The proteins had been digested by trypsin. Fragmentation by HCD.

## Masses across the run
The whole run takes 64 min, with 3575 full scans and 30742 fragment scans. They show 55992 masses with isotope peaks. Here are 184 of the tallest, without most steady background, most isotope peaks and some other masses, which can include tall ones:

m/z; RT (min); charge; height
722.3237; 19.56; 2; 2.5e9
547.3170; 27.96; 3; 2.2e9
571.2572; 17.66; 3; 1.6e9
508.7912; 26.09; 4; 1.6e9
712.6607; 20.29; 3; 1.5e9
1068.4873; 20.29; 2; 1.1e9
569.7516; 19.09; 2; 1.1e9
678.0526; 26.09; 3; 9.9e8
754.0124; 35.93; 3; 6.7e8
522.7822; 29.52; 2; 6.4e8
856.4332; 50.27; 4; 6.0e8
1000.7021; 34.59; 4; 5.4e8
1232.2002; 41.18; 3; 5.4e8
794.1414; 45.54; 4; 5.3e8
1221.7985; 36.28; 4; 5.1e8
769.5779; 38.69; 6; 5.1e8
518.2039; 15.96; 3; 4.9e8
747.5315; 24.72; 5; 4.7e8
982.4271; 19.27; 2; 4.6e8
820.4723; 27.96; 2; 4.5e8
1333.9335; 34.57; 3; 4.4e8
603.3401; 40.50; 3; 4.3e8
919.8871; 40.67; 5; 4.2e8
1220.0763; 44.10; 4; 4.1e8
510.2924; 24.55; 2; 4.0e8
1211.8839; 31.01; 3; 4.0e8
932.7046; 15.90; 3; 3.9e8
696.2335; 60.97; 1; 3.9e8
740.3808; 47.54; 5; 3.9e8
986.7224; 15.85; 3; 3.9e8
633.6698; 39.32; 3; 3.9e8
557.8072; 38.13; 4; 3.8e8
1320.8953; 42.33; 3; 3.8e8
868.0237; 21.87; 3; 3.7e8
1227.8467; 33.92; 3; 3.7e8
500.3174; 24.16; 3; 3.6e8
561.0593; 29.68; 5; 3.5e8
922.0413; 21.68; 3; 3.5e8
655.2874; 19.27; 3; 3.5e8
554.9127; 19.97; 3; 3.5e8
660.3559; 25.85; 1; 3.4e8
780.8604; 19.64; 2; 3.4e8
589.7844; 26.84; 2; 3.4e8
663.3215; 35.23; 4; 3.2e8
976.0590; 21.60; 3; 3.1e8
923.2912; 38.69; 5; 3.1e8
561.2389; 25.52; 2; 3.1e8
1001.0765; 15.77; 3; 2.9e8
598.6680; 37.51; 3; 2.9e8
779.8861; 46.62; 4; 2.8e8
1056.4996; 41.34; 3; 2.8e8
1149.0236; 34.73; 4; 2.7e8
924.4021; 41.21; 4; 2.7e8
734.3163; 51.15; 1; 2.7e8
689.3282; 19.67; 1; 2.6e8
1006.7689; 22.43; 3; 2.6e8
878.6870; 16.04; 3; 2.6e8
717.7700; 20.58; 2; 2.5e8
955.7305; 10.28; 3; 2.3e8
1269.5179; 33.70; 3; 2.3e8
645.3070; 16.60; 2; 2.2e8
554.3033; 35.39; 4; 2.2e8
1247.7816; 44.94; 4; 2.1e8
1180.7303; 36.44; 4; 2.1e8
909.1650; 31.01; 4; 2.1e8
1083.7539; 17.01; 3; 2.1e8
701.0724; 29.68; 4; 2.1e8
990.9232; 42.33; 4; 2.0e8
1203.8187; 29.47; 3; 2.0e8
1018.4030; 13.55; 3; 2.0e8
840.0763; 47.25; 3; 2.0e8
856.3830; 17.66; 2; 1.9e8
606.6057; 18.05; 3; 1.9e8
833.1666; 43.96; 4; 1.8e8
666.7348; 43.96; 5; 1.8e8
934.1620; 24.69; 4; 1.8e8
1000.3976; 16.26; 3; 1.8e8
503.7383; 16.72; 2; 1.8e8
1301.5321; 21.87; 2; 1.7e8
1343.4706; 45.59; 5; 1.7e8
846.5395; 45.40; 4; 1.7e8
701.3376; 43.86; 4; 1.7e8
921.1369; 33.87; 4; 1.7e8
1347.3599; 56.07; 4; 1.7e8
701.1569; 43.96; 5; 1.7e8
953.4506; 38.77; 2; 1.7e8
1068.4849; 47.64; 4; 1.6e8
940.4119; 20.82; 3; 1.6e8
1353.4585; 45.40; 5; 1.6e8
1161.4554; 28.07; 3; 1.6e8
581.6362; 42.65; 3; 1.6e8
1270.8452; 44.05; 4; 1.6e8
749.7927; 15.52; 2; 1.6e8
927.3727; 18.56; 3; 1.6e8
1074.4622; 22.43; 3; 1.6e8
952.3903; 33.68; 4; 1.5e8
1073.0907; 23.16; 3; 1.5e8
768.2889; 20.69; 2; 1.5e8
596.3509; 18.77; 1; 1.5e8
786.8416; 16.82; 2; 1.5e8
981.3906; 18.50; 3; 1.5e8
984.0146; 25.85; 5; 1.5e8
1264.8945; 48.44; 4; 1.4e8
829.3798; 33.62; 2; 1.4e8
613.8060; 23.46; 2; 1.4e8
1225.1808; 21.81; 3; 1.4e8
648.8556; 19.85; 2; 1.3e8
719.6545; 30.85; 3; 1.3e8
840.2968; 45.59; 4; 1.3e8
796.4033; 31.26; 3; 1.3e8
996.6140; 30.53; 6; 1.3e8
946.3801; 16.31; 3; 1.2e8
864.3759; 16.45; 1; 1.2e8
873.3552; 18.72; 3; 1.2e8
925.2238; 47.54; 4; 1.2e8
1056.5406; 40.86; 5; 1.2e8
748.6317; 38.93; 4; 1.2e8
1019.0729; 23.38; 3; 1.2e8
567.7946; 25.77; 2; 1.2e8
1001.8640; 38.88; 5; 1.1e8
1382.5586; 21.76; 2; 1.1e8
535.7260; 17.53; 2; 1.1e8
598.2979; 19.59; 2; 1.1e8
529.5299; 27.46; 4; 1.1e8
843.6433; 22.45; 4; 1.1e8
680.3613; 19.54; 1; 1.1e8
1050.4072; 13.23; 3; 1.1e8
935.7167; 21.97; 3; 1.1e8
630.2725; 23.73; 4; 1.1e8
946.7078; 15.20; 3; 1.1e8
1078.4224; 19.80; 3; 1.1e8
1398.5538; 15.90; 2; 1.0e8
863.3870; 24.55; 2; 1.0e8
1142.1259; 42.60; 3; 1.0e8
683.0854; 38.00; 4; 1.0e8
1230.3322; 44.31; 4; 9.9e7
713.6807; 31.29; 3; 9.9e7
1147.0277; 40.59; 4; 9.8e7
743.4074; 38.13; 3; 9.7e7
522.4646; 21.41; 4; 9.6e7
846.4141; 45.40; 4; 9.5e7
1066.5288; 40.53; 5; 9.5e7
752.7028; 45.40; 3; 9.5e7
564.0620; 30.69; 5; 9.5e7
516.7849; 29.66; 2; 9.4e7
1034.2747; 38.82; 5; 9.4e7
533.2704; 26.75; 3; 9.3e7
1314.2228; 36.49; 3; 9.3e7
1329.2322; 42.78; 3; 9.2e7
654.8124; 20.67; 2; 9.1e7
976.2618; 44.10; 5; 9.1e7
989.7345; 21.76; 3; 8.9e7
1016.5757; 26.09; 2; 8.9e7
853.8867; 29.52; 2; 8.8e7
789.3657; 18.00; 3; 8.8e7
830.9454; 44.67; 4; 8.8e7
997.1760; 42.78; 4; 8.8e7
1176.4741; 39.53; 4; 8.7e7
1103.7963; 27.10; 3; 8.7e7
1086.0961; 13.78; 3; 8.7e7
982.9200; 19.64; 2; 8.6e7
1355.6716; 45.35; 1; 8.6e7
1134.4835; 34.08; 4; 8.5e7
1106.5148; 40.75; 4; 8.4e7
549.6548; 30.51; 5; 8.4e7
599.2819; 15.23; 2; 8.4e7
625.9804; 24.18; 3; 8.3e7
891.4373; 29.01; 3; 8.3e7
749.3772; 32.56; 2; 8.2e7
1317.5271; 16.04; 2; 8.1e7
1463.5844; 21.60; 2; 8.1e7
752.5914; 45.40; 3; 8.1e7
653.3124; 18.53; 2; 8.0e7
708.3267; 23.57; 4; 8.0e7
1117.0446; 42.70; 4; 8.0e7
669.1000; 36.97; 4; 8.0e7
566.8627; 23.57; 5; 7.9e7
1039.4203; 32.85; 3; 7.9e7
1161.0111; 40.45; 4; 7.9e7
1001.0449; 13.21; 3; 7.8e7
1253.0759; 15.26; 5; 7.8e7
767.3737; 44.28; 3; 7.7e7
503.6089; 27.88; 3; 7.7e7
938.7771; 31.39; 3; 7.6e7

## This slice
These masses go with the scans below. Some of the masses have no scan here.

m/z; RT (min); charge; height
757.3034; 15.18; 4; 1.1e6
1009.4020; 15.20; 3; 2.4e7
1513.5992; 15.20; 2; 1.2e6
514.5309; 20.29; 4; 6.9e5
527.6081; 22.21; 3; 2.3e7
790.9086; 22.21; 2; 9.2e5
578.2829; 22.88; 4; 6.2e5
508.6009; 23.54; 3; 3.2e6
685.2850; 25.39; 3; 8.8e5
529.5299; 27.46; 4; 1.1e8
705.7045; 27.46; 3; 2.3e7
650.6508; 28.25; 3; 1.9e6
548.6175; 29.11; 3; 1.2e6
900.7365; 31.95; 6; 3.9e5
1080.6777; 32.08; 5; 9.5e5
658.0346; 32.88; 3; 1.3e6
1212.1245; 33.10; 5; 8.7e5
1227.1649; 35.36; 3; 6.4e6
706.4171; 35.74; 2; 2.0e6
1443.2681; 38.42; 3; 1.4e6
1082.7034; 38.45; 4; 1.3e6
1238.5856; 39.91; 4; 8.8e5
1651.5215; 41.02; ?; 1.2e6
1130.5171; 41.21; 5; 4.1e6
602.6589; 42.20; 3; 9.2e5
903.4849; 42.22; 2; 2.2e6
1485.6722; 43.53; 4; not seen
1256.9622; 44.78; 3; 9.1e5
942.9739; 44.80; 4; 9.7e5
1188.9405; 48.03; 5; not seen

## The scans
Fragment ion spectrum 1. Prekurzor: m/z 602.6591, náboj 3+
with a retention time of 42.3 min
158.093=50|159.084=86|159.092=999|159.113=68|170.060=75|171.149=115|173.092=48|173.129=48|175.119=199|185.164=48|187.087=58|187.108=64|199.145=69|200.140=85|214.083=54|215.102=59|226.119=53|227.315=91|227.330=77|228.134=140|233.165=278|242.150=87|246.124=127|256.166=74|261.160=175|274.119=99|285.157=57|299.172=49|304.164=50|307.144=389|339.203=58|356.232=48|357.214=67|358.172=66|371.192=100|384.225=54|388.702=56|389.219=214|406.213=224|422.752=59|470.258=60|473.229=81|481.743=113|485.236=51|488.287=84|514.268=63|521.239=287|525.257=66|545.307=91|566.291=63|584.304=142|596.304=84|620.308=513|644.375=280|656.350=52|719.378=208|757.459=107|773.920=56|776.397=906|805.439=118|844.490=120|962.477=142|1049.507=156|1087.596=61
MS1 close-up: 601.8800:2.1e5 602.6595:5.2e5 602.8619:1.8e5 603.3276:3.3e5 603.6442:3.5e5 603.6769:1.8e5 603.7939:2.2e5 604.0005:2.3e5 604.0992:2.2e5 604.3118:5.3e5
Interpreted peaks: 307.14 y2 | 406.21 y3 | 521.24 y4 | 620.31 y5 | 719.38 y6 | 776.40 y7 | 388.70 y7++ | 962.48 y8 | 481.74 y8++ | 1049.51 y9 | 525.26 y9++ | 261.16 b2 | 389.22 b3 | 488.29 b4 | 545.31 b5 | 644.38 b6 | 757.46 b7 | 844.49 b8 | 1087.60 b10 | 473.23 y8-NH3++ | 233.17 a2 | 171.15 VV-CO internal | 187.11 VD-CO internal | 199.15 VV internal | 200.14 QV-CO internal | 215.10 VD internal | 228.13 QV internal | 242.15 IQ internal | 246.12 SW-CO internal | 256.17 VGV internal | 274.12 SW internal | 285.16 QVG internal | 357.21 GVIS internal | 371.19 GVVD internal | 384.23 QVGV internal | 159.09 imm W
Peptide call: FIQVGVISWGVVDVC[Carbamidomethyl]K (confident)

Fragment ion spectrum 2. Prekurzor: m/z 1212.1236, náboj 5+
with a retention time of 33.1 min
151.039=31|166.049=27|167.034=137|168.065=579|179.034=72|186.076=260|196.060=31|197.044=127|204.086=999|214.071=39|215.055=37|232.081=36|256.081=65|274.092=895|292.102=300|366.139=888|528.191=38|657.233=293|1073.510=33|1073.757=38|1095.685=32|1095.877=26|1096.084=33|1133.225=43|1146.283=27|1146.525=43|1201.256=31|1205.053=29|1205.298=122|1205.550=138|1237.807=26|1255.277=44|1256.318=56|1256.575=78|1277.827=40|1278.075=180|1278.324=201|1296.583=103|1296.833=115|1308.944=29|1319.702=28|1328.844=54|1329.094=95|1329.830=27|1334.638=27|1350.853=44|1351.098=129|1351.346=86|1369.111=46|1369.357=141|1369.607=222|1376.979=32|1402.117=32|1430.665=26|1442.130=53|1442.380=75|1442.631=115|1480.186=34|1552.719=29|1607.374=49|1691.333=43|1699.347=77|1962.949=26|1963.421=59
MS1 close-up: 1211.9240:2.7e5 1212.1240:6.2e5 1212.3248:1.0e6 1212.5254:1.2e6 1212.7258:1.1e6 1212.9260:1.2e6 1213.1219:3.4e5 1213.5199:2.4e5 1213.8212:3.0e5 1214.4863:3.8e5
Interpreted peaks: none made
Peptide call: no confident match

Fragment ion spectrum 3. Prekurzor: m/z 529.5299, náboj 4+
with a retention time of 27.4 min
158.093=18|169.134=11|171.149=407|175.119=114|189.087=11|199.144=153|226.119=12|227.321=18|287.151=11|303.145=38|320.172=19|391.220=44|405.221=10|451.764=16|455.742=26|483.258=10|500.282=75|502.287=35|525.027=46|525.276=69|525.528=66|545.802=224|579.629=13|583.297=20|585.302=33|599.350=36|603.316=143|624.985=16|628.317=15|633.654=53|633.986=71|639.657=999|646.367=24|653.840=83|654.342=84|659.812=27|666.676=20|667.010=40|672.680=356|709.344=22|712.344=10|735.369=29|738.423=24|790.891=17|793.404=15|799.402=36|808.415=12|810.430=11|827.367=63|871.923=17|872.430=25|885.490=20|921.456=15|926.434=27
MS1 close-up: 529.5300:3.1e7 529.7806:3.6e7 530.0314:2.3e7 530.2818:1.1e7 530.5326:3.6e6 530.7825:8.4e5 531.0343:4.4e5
Interpreted peaks: 175.12 y1 | 500.28 y4 | 599.35 y5 | 451.76 y7++ | 502.29 y8++ | 545.80 y9++ | 603.32 y10++ | 653.84 y11++ | 735.37 y12++ | 799.40 y13++ | 585.30 y14+++ | 639.66 y15+++ | 672.68 y16+++ | 199.14 b2 | 646.37 b5 | 405.22 b6++ | 455.74 b7++ | 808.42 b13++ | 158.09 y1-NH3 | 483.26 y4-NH3 | 738.42 y6-NH3 | 885.49 y7-NH3 | 790.89 y13-NH3++ | 171.15 a2 | 525.03 prec-H2O++++ | 525.28 prec-NH3++++ | 189.09 ST internal | 320.17 YR internal | 525.53 prec-NH3++++ iso1 | 654.34 y11++ iso1
Peptide call: VVYRQYTDSTFRVPVER (confident)

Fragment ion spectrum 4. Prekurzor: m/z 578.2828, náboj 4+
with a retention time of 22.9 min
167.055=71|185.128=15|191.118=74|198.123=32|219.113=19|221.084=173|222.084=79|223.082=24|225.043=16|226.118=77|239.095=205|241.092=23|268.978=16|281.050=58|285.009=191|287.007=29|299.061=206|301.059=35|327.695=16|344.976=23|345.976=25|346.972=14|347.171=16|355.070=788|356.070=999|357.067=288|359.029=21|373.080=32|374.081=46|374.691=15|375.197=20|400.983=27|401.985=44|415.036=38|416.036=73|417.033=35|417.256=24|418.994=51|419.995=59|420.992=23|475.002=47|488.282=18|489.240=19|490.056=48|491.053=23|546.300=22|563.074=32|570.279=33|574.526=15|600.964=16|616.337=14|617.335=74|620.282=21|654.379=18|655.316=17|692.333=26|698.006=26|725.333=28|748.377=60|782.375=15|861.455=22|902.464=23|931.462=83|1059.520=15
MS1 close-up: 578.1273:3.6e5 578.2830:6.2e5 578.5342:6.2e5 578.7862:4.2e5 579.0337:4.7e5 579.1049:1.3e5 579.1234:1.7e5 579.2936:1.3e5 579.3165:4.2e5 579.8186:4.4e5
Interpreted peaks: 417.26 y3 | 546.30 y4 | 617.34 y5 | 748.38 y6 | 374.69 y6++ | 861.46 y7 | 600.96 y15+++ | 655.32 y16+++ | 698.01 y17+++ | 219.11 b2 | 347.17 b3 | 725.33 b12++ | 191.12 a2
Peptide call: AFQYHSKEQQCVIMAENRK (fairly confident)

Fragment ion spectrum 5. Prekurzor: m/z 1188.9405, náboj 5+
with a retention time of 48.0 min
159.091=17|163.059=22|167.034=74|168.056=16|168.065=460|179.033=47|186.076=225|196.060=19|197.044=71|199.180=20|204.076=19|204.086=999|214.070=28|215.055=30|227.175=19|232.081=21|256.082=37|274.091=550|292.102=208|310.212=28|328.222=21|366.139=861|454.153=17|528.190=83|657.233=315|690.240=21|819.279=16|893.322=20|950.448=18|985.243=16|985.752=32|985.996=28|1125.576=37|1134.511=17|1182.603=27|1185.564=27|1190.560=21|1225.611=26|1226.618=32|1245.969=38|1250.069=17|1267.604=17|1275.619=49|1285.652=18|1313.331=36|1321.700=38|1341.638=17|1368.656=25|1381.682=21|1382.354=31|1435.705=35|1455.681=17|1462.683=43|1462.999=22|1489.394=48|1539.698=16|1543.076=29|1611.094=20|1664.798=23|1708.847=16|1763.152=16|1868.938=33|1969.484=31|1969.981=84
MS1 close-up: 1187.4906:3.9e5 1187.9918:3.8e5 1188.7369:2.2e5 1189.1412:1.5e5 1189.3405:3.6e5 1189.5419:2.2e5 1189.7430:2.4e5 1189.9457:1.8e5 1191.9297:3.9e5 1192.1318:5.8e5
Interpreted peaks: none made
Peptide call: unidentified

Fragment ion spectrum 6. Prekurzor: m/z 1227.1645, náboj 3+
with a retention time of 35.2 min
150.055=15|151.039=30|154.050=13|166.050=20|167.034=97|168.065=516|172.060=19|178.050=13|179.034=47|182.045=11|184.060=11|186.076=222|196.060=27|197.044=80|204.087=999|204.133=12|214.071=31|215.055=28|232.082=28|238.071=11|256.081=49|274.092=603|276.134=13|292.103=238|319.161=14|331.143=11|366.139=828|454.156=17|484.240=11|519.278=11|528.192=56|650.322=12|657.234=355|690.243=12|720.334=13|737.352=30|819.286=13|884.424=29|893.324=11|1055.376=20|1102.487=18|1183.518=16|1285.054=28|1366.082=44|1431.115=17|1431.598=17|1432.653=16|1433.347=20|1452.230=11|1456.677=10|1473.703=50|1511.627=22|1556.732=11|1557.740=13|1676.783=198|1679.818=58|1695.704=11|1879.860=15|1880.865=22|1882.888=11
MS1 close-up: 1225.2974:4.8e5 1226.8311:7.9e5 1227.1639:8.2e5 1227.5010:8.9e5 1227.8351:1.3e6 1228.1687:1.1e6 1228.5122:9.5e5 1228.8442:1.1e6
Interpreted peaks: 204.13 y2 | 319.16 y3 | 519.28 y5 | 650.32 y6 | 884.42 y8 | 276.13 b3 | 737.35 b7 | 720.33 b7-NH3 | 168.07 ox HexNAc-2H2O | 186.08 ox HexNAc-H2O | 204.09 ox HexNAc | 274.09 ox NeuAc-H2O | 292.10 ox NeuAc | 366.14 ox HexHexNAc | 528.19 ox Hex2HexNAc | 657.23 ox HexHexNAcNeuAc | 1102.49 Y4++ | 1183.52 Y5++ | 1473.70 Y0 | 1676.78 Y1 | 1879.86 Y2 | 1880.87 Y2 iso1
Peptide call: GAFISN[Glycan:HexNAc4Hex5NeuAc2]FSMTVDGK as its M+1 isotope (fairly confident)

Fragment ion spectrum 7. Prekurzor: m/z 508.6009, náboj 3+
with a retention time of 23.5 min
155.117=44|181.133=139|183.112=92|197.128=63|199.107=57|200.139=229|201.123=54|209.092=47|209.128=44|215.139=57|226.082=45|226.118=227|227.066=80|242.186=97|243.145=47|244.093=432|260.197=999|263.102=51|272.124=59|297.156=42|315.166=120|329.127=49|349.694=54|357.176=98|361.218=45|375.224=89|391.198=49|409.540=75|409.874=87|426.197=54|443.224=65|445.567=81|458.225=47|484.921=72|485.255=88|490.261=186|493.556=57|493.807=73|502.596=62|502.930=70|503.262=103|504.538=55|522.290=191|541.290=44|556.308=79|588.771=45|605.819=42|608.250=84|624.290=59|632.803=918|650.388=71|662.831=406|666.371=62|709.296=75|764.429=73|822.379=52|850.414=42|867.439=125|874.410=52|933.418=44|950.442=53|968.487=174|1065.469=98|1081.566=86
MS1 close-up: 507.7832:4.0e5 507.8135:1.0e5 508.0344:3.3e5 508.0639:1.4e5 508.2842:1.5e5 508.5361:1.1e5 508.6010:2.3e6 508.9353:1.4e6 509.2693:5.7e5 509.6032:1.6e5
Interpreted peaks: 260.20 y2 | 375.22 y3 | 522.29 y4 | 650.39 y5 | 764.43 y6 | 867.44 y7 | 968.49 y8 | 1081.57 y9 | 541.29 y9++ | 662.83 y11++ | 484.92 y12+++ | 200.14 b2 | 315.17 b3 | 443.22 b4 | 556.31 b5 | 874.41 b8 | 632.80 b11++ | 242.19 y2-H2O | 850.41 y7-NH3 | 183.11 b2-NH3 | 297.16 b3-H2O | 426.20 b4-NH3 | 624.29 b11-NH3++ | 502.60 prec-H2O+++ | 502.93 prec-NH3+++ | 197.13 LT-H2O internal | 215.14 LT internal | 243.15 NK internal | 244.09 DQ internal | 263.10 FD internal | 357.18 DQL internal | 391.20 KFD internal | 458.23 DQLT internal | 485.26 y12+++ iso1 | 503.26 prec-NH3+++ iso1
Peptide call: AKDQLTCNKFDLK (confident)

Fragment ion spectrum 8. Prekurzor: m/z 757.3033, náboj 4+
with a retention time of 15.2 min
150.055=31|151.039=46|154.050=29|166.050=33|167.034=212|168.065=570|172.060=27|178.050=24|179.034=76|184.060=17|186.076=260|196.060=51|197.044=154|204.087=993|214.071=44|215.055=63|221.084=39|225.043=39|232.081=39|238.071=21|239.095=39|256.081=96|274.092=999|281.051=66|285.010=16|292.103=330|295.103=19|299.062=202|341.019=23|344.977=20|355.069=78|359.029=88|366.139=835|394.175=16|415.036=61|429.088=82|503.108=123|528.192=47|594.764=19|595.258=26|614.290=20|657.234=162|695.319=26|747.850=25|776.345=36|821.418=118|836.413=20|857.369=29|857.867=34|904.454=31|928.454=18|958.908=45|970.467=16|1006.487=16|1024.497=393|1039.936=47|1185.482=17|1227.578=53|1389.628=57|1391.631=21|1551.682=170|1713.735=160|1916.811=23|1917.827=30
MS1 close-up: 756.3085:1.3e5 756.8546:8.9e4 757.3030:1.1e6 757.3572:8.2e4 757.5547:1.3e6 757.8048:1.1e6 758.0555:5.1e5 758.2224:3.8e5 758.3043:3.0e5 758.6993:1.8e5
Interpreted peaks: 394.18 y3 | 595.26 y5 | 168.07 ox HexNAc-2H2O | 186.08 ox HexNAc-H2O | 204.09 ox HexNAc | 274.09 ox NeuAc-H2O | 292.10 ox NeuAc | 366.14 ox HexHexNAc | 528.19 ox Hex2HexNAc | 614.29 Y2++ | 657.23 ox HexHexNAcNeuAc | 695.32 Y3++ | 776.35 Y4++ | 821.42 Y0 | 857.37 Y5++ | 1024.50 Y1 | 1227.58 Y2 | 1389.63 Y3 | 1551.68 Y4 | 1713.74 Y5 | 857.87 Y5++ iso1
Peptide call: LISN[Glycan:HexNAc4Hex5NeuAc2]C[Carbamidomethyl]SK (fairly confident)

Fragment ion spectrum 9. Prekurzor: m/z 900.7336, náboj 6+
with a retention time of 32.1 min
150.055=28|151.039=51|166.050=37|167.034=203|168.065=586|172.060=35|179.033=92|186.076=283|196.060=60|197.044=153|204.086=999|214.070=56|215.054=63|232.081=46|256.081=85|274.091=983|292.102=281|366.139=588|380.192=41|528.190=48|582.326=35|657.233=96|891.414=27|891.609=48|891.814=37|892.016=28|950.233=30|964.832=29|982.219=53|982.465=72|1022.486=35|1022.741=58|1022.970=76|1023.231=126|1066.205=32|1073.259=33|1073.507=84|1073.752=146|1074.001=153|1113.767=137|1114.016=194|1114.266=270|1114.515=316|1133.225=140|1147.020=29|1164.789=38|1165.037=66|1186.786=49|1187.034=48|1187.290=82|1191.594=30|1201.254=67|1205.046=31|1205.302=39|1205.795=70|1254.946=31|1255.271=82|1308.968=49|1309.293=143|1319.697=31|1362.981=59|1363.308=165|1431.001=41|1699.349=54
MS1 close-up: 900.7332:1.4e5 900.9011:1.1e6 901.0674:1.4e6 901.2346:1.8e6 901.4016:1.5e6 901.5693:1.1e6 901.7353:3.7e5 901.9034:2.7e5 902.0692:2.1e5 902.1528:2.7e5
Interpreted peaks: none made
Peptide call: unidentified

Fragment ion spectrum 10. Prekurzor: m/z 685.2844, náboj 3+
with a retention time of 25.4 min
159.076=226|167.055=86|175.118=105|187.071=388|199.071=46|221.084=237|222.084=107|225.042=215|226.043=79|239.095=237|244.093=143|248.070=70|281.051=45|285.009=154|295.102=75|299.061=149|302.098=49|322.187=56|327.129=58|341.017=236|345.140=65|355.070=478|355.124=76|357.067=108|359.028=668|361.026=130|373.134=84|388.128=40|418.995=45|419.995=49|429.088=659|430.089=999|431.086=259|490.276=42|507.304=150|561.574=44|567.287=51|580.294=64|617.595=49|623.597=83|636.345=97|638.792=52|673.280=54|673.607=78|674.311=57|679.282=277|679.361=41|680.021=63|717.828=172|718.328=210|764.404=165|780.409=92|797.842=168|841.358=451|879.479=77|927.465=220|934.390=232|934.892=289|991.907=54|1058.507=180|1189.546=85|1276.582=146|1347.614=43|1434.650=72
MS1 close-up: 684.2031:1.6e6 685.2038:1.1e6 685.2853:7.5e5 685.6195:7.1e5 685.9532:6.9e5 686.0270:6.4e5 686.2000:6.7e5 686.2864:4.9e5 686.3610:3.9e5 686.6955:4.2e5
Interpreted peaks: 175.12 y1 | 322.19 y2 | 507.30 y4 | 636.35 y5 | 764.40 y6 | 927.47 y7 | 1058.51 y8 | 1189.55 y9 | 1276.58 y10 | 638.79 y10++ | 1347.61 y11 | 674.31 y11++ | 1434.65 y12 | 717.83 y12++ | 797.84 y13++ | 841.36 y14++ | 934.39 y16++ | 991.91 y17++ | 187.07 b2 | 244.09 b3 | 373.13 b4 | 490.28 y4-NH3 | 355.12 b4-H2O | 159.08 a2 | 345.14 a4 | 679.28 prec-H2O+++ | 302.10 DGE internal | 718.33 y12++ iso1 | 934.89 y16++ iso1
Peptide call: ADGESC[Carbamidomethyl]SASMMYQEGKFR (confident)

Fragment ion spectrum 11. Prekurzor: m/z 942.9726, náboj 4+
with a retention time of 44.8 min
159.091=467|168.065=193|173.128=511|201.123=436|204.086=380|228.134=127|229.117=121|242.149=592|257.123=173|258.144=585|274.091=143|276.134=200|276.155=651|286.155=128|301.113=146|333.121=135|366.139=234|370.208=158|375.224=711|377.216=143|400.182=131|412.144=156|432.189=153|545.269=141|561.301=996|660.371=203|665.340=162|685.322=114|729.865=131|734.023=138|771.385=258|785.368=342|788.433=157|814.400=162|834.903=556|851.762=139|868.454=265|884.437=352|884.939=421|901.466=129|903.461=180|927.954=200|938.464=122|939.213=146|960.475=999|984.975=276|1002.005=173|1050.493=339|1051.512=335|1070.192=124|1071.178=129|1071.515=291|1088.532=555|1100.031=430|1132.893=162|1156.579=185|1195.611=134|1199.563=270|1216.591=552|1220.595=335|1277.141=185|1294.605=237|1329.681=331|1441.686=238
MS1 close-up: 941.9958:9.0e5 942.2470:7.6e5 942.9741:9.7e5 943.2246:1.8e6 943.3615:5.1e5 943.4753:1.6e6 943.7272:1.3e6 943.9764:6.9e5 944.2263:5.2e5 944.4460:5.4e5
Interpreted peaks: 276.16 y2 | 375.22 y3 | 561.30 y4 | 660.37 y5 | 788.43 y6 | 903.46 y7 | 960.48 y8 | 1088.53 y9 | 1216.59 y10 | 1329.68 y11 | 665.34 y11++ | 201.12 b2 | 258.14 b3 | 1294.61 b12 | 1441.69 b13 | 785.37 b14++ | 834.90 b15++ | 884.44 b16++ | 927.95 b17++ | 984.98 b19++ | 1050.49 b20++ | 1100.03 b21++ | 1156.58 b22++ | 1220.60 b23++ | 1277.14 b24++ | 1071.52 y9-NH3 | 1199.56 y10-NH3 | 173.13 a2 | 938.46 prec-H2O++++ | 228.13 QV internal | 229.12 VE internal | 242.15 LQ internal | 257.12 QQ internal | 276.13 FQ internal | 286.16 VW internal | 301.11 QGD internal | 333.12 SGGM internal | 370.21 QLQ internal | 400.18 GDQV internal | 159.09 imm W | 884.94 b16++ iso1
Peptide call: SLGFC[Carbamidomethyl]DTTNKGLFQVVSGGMVLQLQQGDQVWVEK (confident)

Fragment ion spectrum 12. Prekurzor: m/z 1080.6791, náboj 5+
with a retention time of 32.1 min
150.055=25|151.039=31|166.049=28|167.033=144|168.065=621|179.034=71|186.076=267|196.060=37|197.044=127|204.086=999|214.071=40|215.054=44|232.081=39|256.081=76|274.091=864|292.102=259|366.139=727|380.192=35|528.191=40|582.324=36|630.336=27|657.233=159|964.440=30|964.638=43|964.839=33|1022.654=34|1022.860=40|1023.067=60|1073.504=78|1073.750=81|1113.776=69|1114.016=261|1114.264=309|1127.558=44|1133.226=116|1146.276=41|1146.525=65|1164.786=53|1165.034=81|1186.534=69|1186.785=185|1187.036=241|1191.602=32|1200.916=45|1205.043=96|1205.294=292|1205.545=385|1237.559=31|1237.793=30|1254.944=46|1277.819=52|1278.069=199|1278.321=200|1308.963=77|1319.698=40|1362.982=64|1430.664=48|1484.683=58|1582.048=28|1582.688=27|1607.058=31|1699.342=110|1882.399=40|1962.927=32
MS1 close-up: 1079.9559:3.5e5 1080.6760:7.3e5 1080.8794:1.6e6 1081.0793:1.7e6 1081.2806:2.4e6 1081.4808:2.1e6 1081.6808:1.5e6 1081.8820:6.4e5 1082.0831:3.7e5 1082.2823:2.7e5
Interpreted peaks: none made
Peptide call: no reliable match

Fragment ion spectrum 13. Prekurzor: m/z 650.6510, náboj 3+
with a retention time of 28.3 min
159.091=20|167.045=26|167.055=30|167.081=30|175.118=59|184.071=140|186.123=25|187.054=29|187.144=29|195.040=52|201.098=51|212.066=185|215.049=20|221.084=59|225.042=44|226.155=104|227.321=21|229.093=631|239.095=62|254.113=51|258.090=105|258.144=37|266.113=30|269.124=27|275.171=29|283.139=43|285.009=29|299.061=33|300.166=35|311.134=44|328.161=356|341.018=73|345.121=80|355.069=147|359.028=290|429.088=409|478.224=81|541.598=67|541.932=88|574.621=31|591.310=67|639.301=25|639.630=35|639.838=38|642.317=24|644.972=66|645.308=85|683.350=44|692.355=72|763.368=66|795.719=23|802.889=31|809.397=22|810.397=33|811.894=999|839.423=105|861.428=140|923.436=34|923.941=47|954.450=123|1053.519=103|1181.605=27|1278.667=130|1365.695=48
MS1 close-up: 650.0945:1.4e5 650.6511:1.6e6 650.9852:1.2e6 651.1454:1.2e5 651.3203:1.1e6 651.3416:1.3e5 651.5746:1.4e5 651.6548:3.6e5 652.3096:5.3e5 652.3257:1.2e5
Interpreted peaks: 175.12 y1 | 478.22 y4 | 591.31 y5 | 692.36 y6 | 839.42 y7 | 954.45 y8 | 1053.52 y9 | 1181.61 y10 | 1278.67 y11 | 639.84 y11++ | 1365.70 y12 | 683.35 y12++ | 763.37 y13++ | 811.89 y14++ | 541.60 y14+++ | 861.43 y15++ | 574.62 y15+++ | 229.09 b2 | 328.16 b3 | 802.89 y14-H2O++ | 212.07 b2-NH3 | 311.13 b3-NH3 | 201.10 a2 | 300.17 a3 | 644.97 prec-NH3+++ | 226.16 PK internal | 258.09 PC[Carbamidomethyl] internal | 345.12 PC[Carbamidomethyl]S internal | 541.93 y14+++ iso1 | 645.31 prec-NH3+++ iso1
Peptide call: NNVPC[Carbamidomethyl]SPKVDFTLSSER (confident)

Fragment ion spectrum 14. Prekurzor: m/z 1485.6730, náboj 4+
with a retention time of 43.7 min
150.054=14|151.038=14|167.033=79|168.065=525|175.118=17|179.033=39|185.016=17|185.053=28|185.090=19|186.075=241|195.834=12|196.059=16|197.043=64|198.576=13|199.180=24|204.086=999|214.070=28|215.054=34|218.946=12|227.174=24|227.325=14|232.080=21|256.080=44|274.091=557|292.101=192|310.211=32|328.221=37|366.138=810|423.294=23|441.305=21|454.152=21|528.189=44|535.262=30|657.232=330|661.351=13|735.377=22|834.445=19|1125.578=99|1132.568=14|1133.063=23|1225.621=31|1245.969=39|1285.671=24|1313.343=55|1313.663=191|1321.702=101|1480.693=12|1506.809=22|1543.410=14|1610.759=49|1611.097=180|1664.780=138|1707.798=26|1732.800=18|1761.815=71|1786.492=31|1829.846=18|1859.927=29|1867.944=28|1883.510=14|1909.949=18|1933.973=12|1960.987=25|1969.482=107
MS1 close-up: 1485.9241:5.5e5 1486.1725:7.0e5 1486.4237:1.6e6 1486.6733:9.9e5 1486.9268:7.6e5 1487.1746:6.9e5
Interpreted peaks: 175.12 y1 | 535.26 y4 | 735.38 y6 | 834.45 y7 | 1125.58 y10 | 1321.70 y12 | 661.35 y12++ | 1506.81 y14 | 1933.97 y17 | 1132.57 y20++ | 1225.62 y22++ | 227.17 b2 | 328.22 b3 | 441.31 b4 | 1285.67 b11 | 310.21 b3-H2O | 423.29 b4-H2O | 199.18 a2 | 168.07 ox HexNAc-2H2O | 186.08 ox HexNAc-H2O | 204.09 ox HexNAc | 274.09 ox NeuAc-H2O | 292.10 ox NeuAc | 366.14 ox HexHexNAc | 528.19 ox Hex2HexNAc | 657.23 ox HexHexNAcNeuAc | 1867.94 Y0++ | 1969.48 Y1++ | 1133.06 y20++ iso1
Peptide call: IITILEEEMN[Glycan:HexNAc4Hex5NeuAc2]VSVC[Carbamidomethyl]GLYTYGKPVPGHVTVSIC[Carbamidomethyl]R (fairly confident)

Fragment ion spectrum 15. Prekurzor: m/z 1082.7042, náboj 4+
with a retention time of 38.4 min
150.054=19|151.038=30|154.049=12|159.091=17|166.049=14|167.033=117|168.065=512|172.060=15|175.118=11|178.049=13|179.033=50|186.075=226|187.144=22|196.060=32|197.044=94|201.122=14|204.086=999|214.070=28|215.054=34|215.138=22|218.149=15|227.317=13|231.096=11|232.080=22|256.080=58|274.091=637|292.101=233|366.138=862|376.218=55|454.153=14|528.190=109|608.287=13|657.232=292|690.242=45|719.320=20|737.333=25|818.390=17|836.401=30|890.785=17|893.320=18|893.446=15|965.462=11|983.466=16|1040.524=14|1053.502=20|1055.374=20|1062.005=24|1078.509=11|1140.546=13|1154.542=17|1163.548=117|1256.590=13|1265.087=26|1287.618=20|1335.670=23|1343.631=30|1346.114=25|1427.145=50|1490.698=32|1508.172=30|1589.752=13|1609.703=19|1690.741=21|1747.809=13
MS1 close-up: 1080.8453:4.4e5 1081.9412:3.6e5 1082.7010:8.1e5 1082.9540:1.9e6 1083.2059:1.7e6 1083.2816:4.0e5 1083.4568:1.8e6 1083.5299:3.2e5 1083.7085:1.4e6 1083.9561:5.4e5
Interpreted peaks: 218.15 y2 | 376.22 y4 | 1140.55 y11 | 1287.62 y12 | 215.14 b2 | 608.29 b5 | 737.33 b6 | 836.40 b7 | 983.47 b8 | 1747.81 b15 | 201.12 y2-NH3 | 719.32 b6-H2O | 818.39 b7-H2O | 965.46 b8-H2O | 187.14 a2 | 168.07 ox HexNAc-2H2O | 186.08 ox HexNAc-H2O | 204.09 ox HexNAc | 274.09 ox NeuAc-H2O | 292.10 ox NeuAc | 366.14 ox HexHexNAc | 528.19 ox Hex2HexNAc | 657.23 ox HexHexNAcNeuAc | 1062.01 Y0++ | 1163.55 Y1++ | 1265.09 Y2++ | 1346.11 Y3++ | 1427.15 Y4++ | 1508.17 Y5++ | 231.10 ET internal
Peptide call: TLYETEVFSTDFSN[Glycan:HexNAc4Hex5NeuAc2]ISAAK (fairly confident)

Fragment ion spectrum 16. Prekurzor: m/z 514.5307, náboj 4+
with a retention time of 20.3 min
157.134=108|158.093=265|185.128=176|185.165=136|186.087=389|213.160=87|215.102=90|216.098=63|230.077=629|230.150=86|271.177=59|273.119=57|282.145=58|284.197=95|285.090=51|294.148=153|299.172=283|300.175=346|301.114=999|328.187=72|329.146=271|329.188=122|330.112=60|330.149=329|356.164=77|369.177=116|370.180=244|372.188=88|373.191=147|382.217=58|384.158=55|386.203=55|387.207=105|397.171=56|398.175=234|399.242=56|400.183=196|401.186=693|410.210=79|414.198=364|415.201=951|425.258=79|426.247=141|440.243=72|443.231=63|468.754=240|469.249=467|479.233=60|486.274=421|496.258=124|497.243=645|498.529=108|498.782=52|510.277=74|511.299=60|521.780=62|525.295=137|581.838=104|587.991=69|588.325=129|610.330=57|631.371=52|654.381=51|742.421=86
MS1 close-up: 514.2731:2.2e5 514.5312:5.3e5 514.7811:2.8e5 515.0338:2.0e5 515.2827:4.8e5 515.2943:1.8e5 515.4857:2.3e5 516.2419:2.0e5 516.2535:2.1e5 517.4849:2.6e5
Interpreted peaks: 294.15 y2 | 742.42 b8 | 440.24 b9++ | 468.75 b10++ | 525.30 b11++ | 581.84 b12++ | 631.37 b13++ | 587.99 b17+++ | 230.15 y2-CH4SO | 498.53 prec-CH4SO++++ | 510.28 prec-NH3++++ | 498.78 prec-CH4SO++++ iso1 | 588.33 b17+++ iso1
Peptide call: GGIVRTGTHGLLVKQEDM[Oxidation]K (fairly confident)

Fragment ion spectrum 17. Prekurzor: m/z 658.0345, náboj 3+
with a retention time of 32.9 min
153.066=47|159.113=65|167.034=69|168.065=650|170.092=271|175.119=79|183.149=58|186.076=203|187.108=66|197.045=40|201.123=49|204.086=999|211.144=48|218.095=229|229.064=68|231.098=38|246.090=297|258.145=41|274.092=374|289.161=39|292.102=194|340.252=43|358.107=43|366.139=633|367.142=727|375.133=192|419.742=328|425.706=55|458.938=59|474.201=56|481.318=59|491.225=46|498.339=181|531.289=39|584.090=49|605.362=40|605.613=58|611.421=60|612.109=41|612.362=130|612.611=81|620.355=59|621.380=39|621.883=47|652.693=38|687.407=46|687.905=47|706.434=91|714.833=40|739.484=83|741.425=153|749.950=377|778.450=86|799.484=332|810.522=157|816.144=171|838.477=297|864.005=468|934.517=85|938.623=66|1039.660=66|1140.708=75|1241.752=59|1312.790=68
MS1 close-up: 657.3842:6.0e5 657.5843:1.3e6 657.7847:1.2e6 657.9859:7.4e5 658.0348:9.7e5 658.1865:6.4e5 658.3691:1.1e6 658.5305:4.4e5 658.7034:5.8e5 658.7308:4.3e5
Interpreted peaks: 175.12 y1 | 498.34 y4 | 611.42 y5 | 739.48 y6 | 810.52 y7 | 1039.66 y9 | 1140.71 y10 | 1241.75 y11 | 621.38 y11++ | 1312.79 y12 | 706.43 y13++ | 749.95 y14++ | 799.48 y15++ | 864.01 y16++ | 246.09 b2 | 375.13 b3 | 474.20 b4 | 229.06 b2-NH3 | 358.11 b3-NH3 | 218.10 a2 | 258.15 SVA internal | 621.88 y11++ iso1
Peptide call: NMEVSVATTTKAQIPILR (confident)

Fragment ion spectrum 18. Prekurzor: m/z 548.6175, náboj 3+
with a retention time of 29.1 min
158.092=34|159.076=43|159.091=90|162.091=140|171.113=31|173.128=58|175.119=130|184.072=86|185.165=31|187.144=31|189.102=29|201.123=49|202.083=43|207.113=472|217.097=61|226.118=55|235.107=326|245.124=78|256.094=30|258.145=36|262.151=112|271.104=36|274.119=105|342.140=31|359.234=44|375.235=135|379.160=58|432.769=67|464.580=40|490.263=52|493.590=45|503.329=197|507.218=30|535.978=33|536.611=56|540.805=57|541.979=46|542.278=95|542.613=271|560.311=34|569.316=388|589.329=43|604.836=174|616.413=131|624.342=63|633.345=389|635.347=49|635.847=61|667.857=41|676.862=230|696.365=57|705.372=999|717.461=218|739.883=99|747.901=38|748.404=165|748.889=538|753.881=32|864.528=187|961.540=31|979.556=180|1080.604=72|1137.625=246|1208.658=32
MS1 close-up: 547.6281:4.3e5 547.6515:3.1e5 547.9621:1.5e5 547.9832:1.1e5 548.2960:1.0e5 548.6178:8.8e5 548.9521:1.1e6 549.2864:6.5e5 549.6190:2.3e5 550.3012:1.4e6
Interpreted peaks: 175.12 y1 | 262.15 y2 | 375.24 y3 | 503.33 y4 | 616.41 y5 | 717.46 y6 | 359.23 y6++ | 864.53 y7 | 432.77 y7++ | 979.56 y8 | 1080.60 y9 | 540.81 y9++ | 1137.63 y10 | 569.32 y10++ | 1208.66 y11 | 604.84 y11++ | 633.35 y12++ | 676.86 y13++ | 705.37 y14++ | 748.89 y15++ | 235.11 b2 | 379.16 b4 | 507.22 b6 | 158.09 y1-NH3 | 245.12 y2-NH3 | 961.54 y8-H2O | 560.31 y10-H2O++ | 624.34 y12-H2O++ | 667.86 y13-H2O++ | 696.37 y14-H2O++ | 739.88 y15-H2O++ | 217.10 b2-H2O | 274.12 b3-H2O | 207.11 a2 | 542.61 prec-H2O+++ | 159.08 GT internal | 173.13 IS-CO internal | 184.07 GSG-H2O internal | 201.12 IS internal | 202.08 GSG internal
Peptide call: FSGSGAGTDFTLKISR (confident)

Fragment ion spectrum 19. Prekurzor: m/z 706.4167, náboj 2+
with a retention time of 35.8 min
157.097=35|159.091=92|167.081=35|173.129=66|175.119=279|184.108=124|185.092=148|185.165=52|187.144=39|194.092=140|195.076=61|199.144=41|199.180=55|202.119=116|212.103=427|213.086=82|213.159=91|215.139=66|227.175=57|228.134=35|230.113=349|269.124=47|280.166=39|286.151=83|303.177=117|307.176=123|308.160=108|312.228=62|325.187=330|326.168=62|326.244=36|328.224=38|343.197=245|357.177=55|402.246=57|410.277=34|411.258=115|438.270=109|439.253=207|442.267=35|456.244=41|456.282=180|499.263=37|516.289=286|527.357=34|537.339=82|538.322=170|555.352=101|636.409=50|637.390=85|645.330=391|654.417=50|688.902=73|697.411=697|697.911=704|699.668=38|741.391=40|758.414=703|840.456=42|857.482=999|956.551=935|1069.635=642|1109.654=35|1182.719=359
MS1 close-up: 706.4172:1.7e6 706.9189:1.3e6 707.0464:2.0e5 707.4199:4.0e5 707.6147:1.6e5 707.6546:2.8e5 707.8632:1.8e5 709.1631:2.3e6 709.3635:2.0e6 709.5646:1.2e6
Interpreted peaks: 175.12 y1 | 303.18 y2 | 402.25 y3 | 516.29 y4 | 645.33 y5 | 758.41 y6 | 857.48 y7 | 956.55 y8 | 1069.64 y9 | 1182.72 y10 | 230.11 b2 | 343.20 b3 | 456.28 b4 | 555.35 b5 | 654.42 b6 | 1109.65 b10 | 286.15 y2-NH3 | 499.26 y4-NH3 | 741.39 y6-NH3 | 840.46 y7-NH3 | 212.10 b2-H2O | 213.09 b2-NH3 | 325.19 b3-H2O | 326.17 b3-NH3 | 438.27 b4-H2O | 439.25 b4-NH3 | 537.34 b5-H2O | 538.32 b5-NH3 | 636.41 b6-H2O | 637.39 b6-NH3 | 202.12 a2 | 527.36 a5 | 697.41 prec-H2O++ | 185.17 IV-CO internal | 187.14 TI-CO internal | 199.14 VV internal | 199.18 II-CO internal | 213.16 IV internal | 215.14 TI internal | 227.18 II internal | 228.13 VQ internal | 312.23 IVV internal | 326.24 IIV internal | 328.22 TII internal | 357.18 LEN internal | 456.24 VLEN internal | 697.91 prec-H2O++ iso1
Peptide call: QTIIVVLENVQR (confident)

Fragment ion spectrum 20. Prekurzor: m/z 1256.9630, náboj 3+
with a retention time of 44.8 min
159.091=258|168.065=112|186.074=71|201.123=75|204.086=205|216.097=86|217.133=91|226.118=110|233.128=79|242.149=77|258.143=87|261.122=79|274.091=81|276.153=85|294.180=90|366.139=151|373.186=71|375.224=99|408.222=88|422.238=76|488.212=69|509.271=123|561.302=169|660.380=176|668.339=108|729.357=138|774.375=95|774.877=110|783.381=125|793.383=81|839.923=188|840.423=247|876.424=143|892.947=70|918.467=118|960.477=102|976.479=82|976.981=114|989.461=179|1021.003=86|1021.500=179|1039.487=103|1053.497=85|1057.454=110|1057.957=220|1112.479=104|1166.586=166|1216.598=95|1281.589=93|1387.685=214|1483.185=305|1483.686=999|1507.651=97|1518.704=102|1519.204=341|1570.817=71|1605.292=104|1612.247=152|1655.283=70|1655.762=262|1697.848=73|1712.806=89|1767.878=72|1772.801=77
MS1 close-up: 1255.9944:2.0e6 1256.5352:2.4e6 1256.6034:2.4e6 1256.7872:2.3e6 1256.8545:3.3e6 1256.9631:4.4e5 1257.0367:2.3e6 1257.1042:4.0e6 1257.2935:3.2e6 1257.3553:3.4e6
The same neutral mass as scan 11, in a different charge state and at about the same time. The peaks in common include that scan's b2, b3, y2, y3, y4, y5, y8 and y10.
Interpreted peaks: 276.15 y2 | 375.22 y3 | 561.30 y4 | 660.38 y5 | 960.48 y8 | 1216.60 y10 | 1570.82 y13 | 201.12 b2 | 258.14 b3 | 1767.88 b16 | 1697.85 b31++ | 976.48 b19-NH3++ | 159.09 imm W | 976.98 b19-NH3++ iso1
Peptide call: SLGFC[Carbamidomethyl]DTTNKGLFQVVSGGMVLQLQQGDQVWVEK (fairly confident)

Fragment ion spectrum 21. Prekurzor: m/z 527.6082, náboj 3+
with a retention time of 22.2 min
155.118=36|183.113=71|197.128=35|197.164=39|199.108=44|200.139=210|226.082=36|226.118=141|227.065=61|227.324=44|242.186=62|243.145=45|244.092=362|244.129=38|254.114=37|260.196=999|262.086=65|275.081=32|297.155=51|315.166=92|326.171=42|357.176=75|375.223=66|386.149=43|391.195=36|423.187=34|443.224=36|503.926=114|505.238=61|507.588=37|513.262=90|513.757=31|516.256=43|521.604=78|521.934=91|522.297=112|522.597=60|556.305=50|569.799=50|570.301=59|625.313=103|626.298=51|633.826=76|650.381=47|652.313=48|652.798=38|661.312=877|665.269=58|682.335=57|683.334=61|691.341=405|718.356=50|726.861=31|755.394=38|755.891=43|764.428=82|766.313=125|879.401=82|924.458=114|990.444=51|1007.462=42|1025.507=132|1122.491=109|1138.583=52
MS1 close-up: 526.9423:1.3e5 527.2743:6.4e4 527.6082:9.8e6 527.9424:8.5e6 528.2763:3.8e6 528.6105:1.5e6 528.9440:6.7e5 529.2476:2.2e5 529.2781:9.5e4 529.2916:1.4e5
Against scan 7, the neutral mass is about 57.02 Da heavier. The peaks in common include scan 7's b2, b3, b4, b5, y2, y3, y5 and y6. Shifted by that mass, divided by the ion's charge: that scan's b11++ to 661.31, y7 to 924.46, y8 to 1025.51, y9 to 1138.58, y9++ to 569.80.
Interpreted peaks: 260.20 y2 | 375.22 y3 | 650.38 y5 | 764.43 y6 | 924.46 y7 | 1025.51 y8 | 513.26 y8++ | 1138.58 y9 | 569.80 y9++ | 633.83 y10++ | 691.34 y11++ | 755.39 y12++ | 503.93 y12+++ | 200.14 b2 | 315.17 b3 | 443.22 b4 | 556.31 b5 | 661.31 b11++ | 242.19 y2-H2O | 625.31 y10-NH3++ | 682.34 y11-H2O++ | 183.11 b2-NH3 | 297.16 b3-H2O | 652.31 b11-H2O++ | 652.80 b11-NH3++ | 521.60 prec-H2O+++ | 521.93 prec-NH3+++ | 243.15 NK internal | 244.09 DQ internal | 244.13 KD internal | 262.09 TC[Carbamidomethyl] internal | 275.08 C[Carbamidomethyl]N internal | 357.18 DQL internal | 391.20 KFD internal | 505.24 NKFD internal | 570.30 y9++ iso1 | 755.89 y12++ iso1
Peptide call: AKDQLTC[Carbamidomethyl]NKFDLK (confident)

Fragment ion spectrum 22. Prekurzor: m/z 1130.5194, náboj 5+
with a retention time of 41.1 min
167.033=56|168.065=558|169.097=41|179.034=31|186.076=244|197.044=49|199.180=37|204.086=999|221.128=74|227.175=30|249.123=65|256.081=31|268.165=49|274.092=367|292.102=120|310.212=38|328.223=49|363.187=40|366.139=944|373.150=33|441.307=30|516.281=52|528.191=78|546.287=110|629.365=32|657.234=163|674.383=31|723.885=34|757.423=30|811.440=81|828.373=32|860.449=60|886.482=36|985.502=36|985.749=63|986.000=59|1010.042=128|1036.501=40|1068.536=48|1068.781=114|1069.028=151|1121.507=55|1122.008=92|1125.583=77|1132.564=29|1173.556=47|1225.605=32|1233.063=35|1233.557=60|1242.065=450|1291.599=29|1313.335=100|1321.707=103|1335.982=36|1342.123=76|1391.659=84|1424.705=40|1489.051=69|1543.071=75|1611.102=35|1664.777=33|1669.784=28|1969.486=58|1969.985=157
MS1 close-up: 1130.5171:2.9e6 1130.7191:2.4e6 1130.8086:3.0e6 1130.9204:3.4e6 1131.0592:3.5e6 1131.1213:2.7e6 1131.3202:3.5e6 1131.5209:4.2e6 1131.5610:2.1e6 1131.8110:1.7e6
Interpreted peaks: 1125.58 y10 | 1321.71 y12 | 1132.56 y20++ | 227.18 b2 | 328.22 b3 | 441.31 b4 | 310.21 b3-H2O | 199.18 a2 | 168.07 ox HexNAc-2H2O | 186.08 ox HexNAc-H2O | 204.09 ox HexNAc | 274.09 ox NeuAc-H2O | 292.10 ox NeuAc | 366.14 ox HexHexNAc | 528.19 ox Hex2HexNAc | 657.23 ox HexHexNAcNeuAc | 1313.34 Y1+++ | 1489.05 Y4+++ | 1543.07 Y5+++ | 1969.49 Y1++ | 1969.99 Y1++ iso1
Peptide call: IITILEEEMN[Glycan:HexNAc4Hex5NeuAc1]VSVC[Carbamidomethyl]GLYTYGKPVPGHVTVSIC[Carbamidomethyl]R (fairly confident)

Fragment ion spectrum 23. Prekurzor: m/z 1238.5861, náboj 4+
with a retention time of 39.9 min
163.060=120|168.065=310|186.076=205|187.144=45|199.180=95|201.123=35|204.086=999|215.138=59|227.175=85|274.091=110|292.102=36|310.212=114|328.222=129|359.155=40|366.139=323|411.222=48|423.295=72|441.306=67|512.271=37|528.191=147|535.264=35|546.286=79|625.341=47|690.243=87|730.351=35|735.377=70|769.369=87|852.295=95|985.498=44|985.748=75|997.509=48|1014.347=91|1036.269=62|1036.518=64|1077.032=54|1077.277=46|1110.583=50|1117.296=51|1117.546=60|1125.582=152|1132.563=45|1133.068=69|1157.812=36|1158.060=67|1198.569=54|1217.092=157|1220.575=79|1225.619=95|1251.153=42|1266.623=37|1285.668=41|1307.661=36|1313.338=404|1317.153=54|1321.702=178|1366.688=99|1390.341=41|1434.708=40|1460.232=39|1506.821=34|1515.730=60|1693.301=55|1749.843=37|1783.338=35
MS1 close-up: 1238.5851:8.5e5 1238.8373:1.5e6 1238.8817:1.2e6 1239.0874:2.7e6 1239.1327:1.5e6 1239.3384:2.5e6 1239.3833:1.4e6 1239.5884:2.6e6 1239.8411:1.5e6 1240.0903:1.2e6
Interpreted peaks: none made
Peptide call: unknown

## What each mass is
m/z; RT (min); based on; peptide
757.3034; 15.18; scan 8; LISN[Glycan:HexNAc4Hex5NeuAc2]C[Carbamidomethyl]SK
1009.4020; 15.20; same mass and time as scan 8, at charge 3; LISN[Glycan:HexNAc4Hex5NeuAc2]C[Carbamidomethyl]SK
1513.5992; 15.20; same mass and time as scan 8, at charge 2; LISN[Glycan:HexNAc4Hex5NeuAc2]C[Carbamidomethyl]SK
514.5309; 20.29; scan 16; GGIVRTGTHGLLVKQEDM[Oxidation]K
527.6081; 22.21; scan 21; AKDQLTC[Carbamidomethyl]NKFDLK
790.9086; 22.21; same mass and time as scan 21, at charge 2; AKDQLTC[Carbamidomethyl]NKFDLK
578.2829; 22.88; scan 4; AFQYHSKEQQCVIMAENRK
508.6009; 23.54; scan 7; AKDQLTCNKFDLK
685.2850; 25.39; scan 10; ADGESC[Carbamidomethyl]SASMMYQEGKFR
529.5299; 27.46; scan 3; VVYRQYTDSTFRVPVER
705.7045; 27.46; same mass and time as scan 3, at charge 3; VVYRQYTDSTFRVPVER
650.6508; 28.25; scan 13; NNVPC[Carbamidomethyl]SPKVDFTLSSER
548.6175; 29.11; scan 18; FSGSGAGTDFTLKISR
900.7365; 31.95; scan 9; unknown
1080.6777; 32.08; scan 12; unknown
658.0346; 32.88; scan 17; NMEVSVATTTKAQIPILR
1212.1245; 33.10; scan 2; unknown
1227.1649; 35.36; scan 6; GAFISN[Glycan:HexNAc4Hex5NeuAc2]FSMTVDGK as its M+1 isotope
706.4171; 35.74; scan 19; QTIIVVLENVQR
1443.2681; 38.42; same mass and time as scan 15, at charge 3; TLYETEVFSTDFSN[Glycan:HexNAc4Hex5NeuAc2]ISAAK
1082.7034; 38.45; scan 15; TLYETEVFSTDFSN[Glycan:HexNAc4Hex5NeuAc2]ISAAK
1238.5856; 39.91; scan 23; unknown
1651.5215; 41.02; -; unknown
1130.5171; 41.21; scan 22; IITILEEEMN[Glycan:HexNAc4Hex5NeuAc1]VSVC[Carbamidomethyl]GLYTYGKPVPGHVTVSIC[Carbamidomethyl]R
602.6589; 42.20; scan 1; FIQVGVISWGVVDVC[Carbamidomethyl]K
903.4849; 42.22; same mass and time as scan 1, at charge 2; FIQVGVISWGVVDVC[Carbamidomethyl]K
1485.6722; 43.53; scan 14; IITILEEEMN[Glycan:HexNAc4Hex5NeuAc2]VSVC[Carbamidomethyl]GLYTYGKPVPGHVTVSIC[Carbamidomethyl]R
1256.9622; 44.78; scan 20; SLGFC[Carbamidomethyl]DTTNKGLFQVVSGGMVLQLQQGDQVWVEK
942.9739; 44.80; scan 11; SLGFC[Carbamidomethyl]DTTNKGLFQVVSGGMVLQLQQGDQVWVEK
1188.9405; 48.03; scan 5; unknown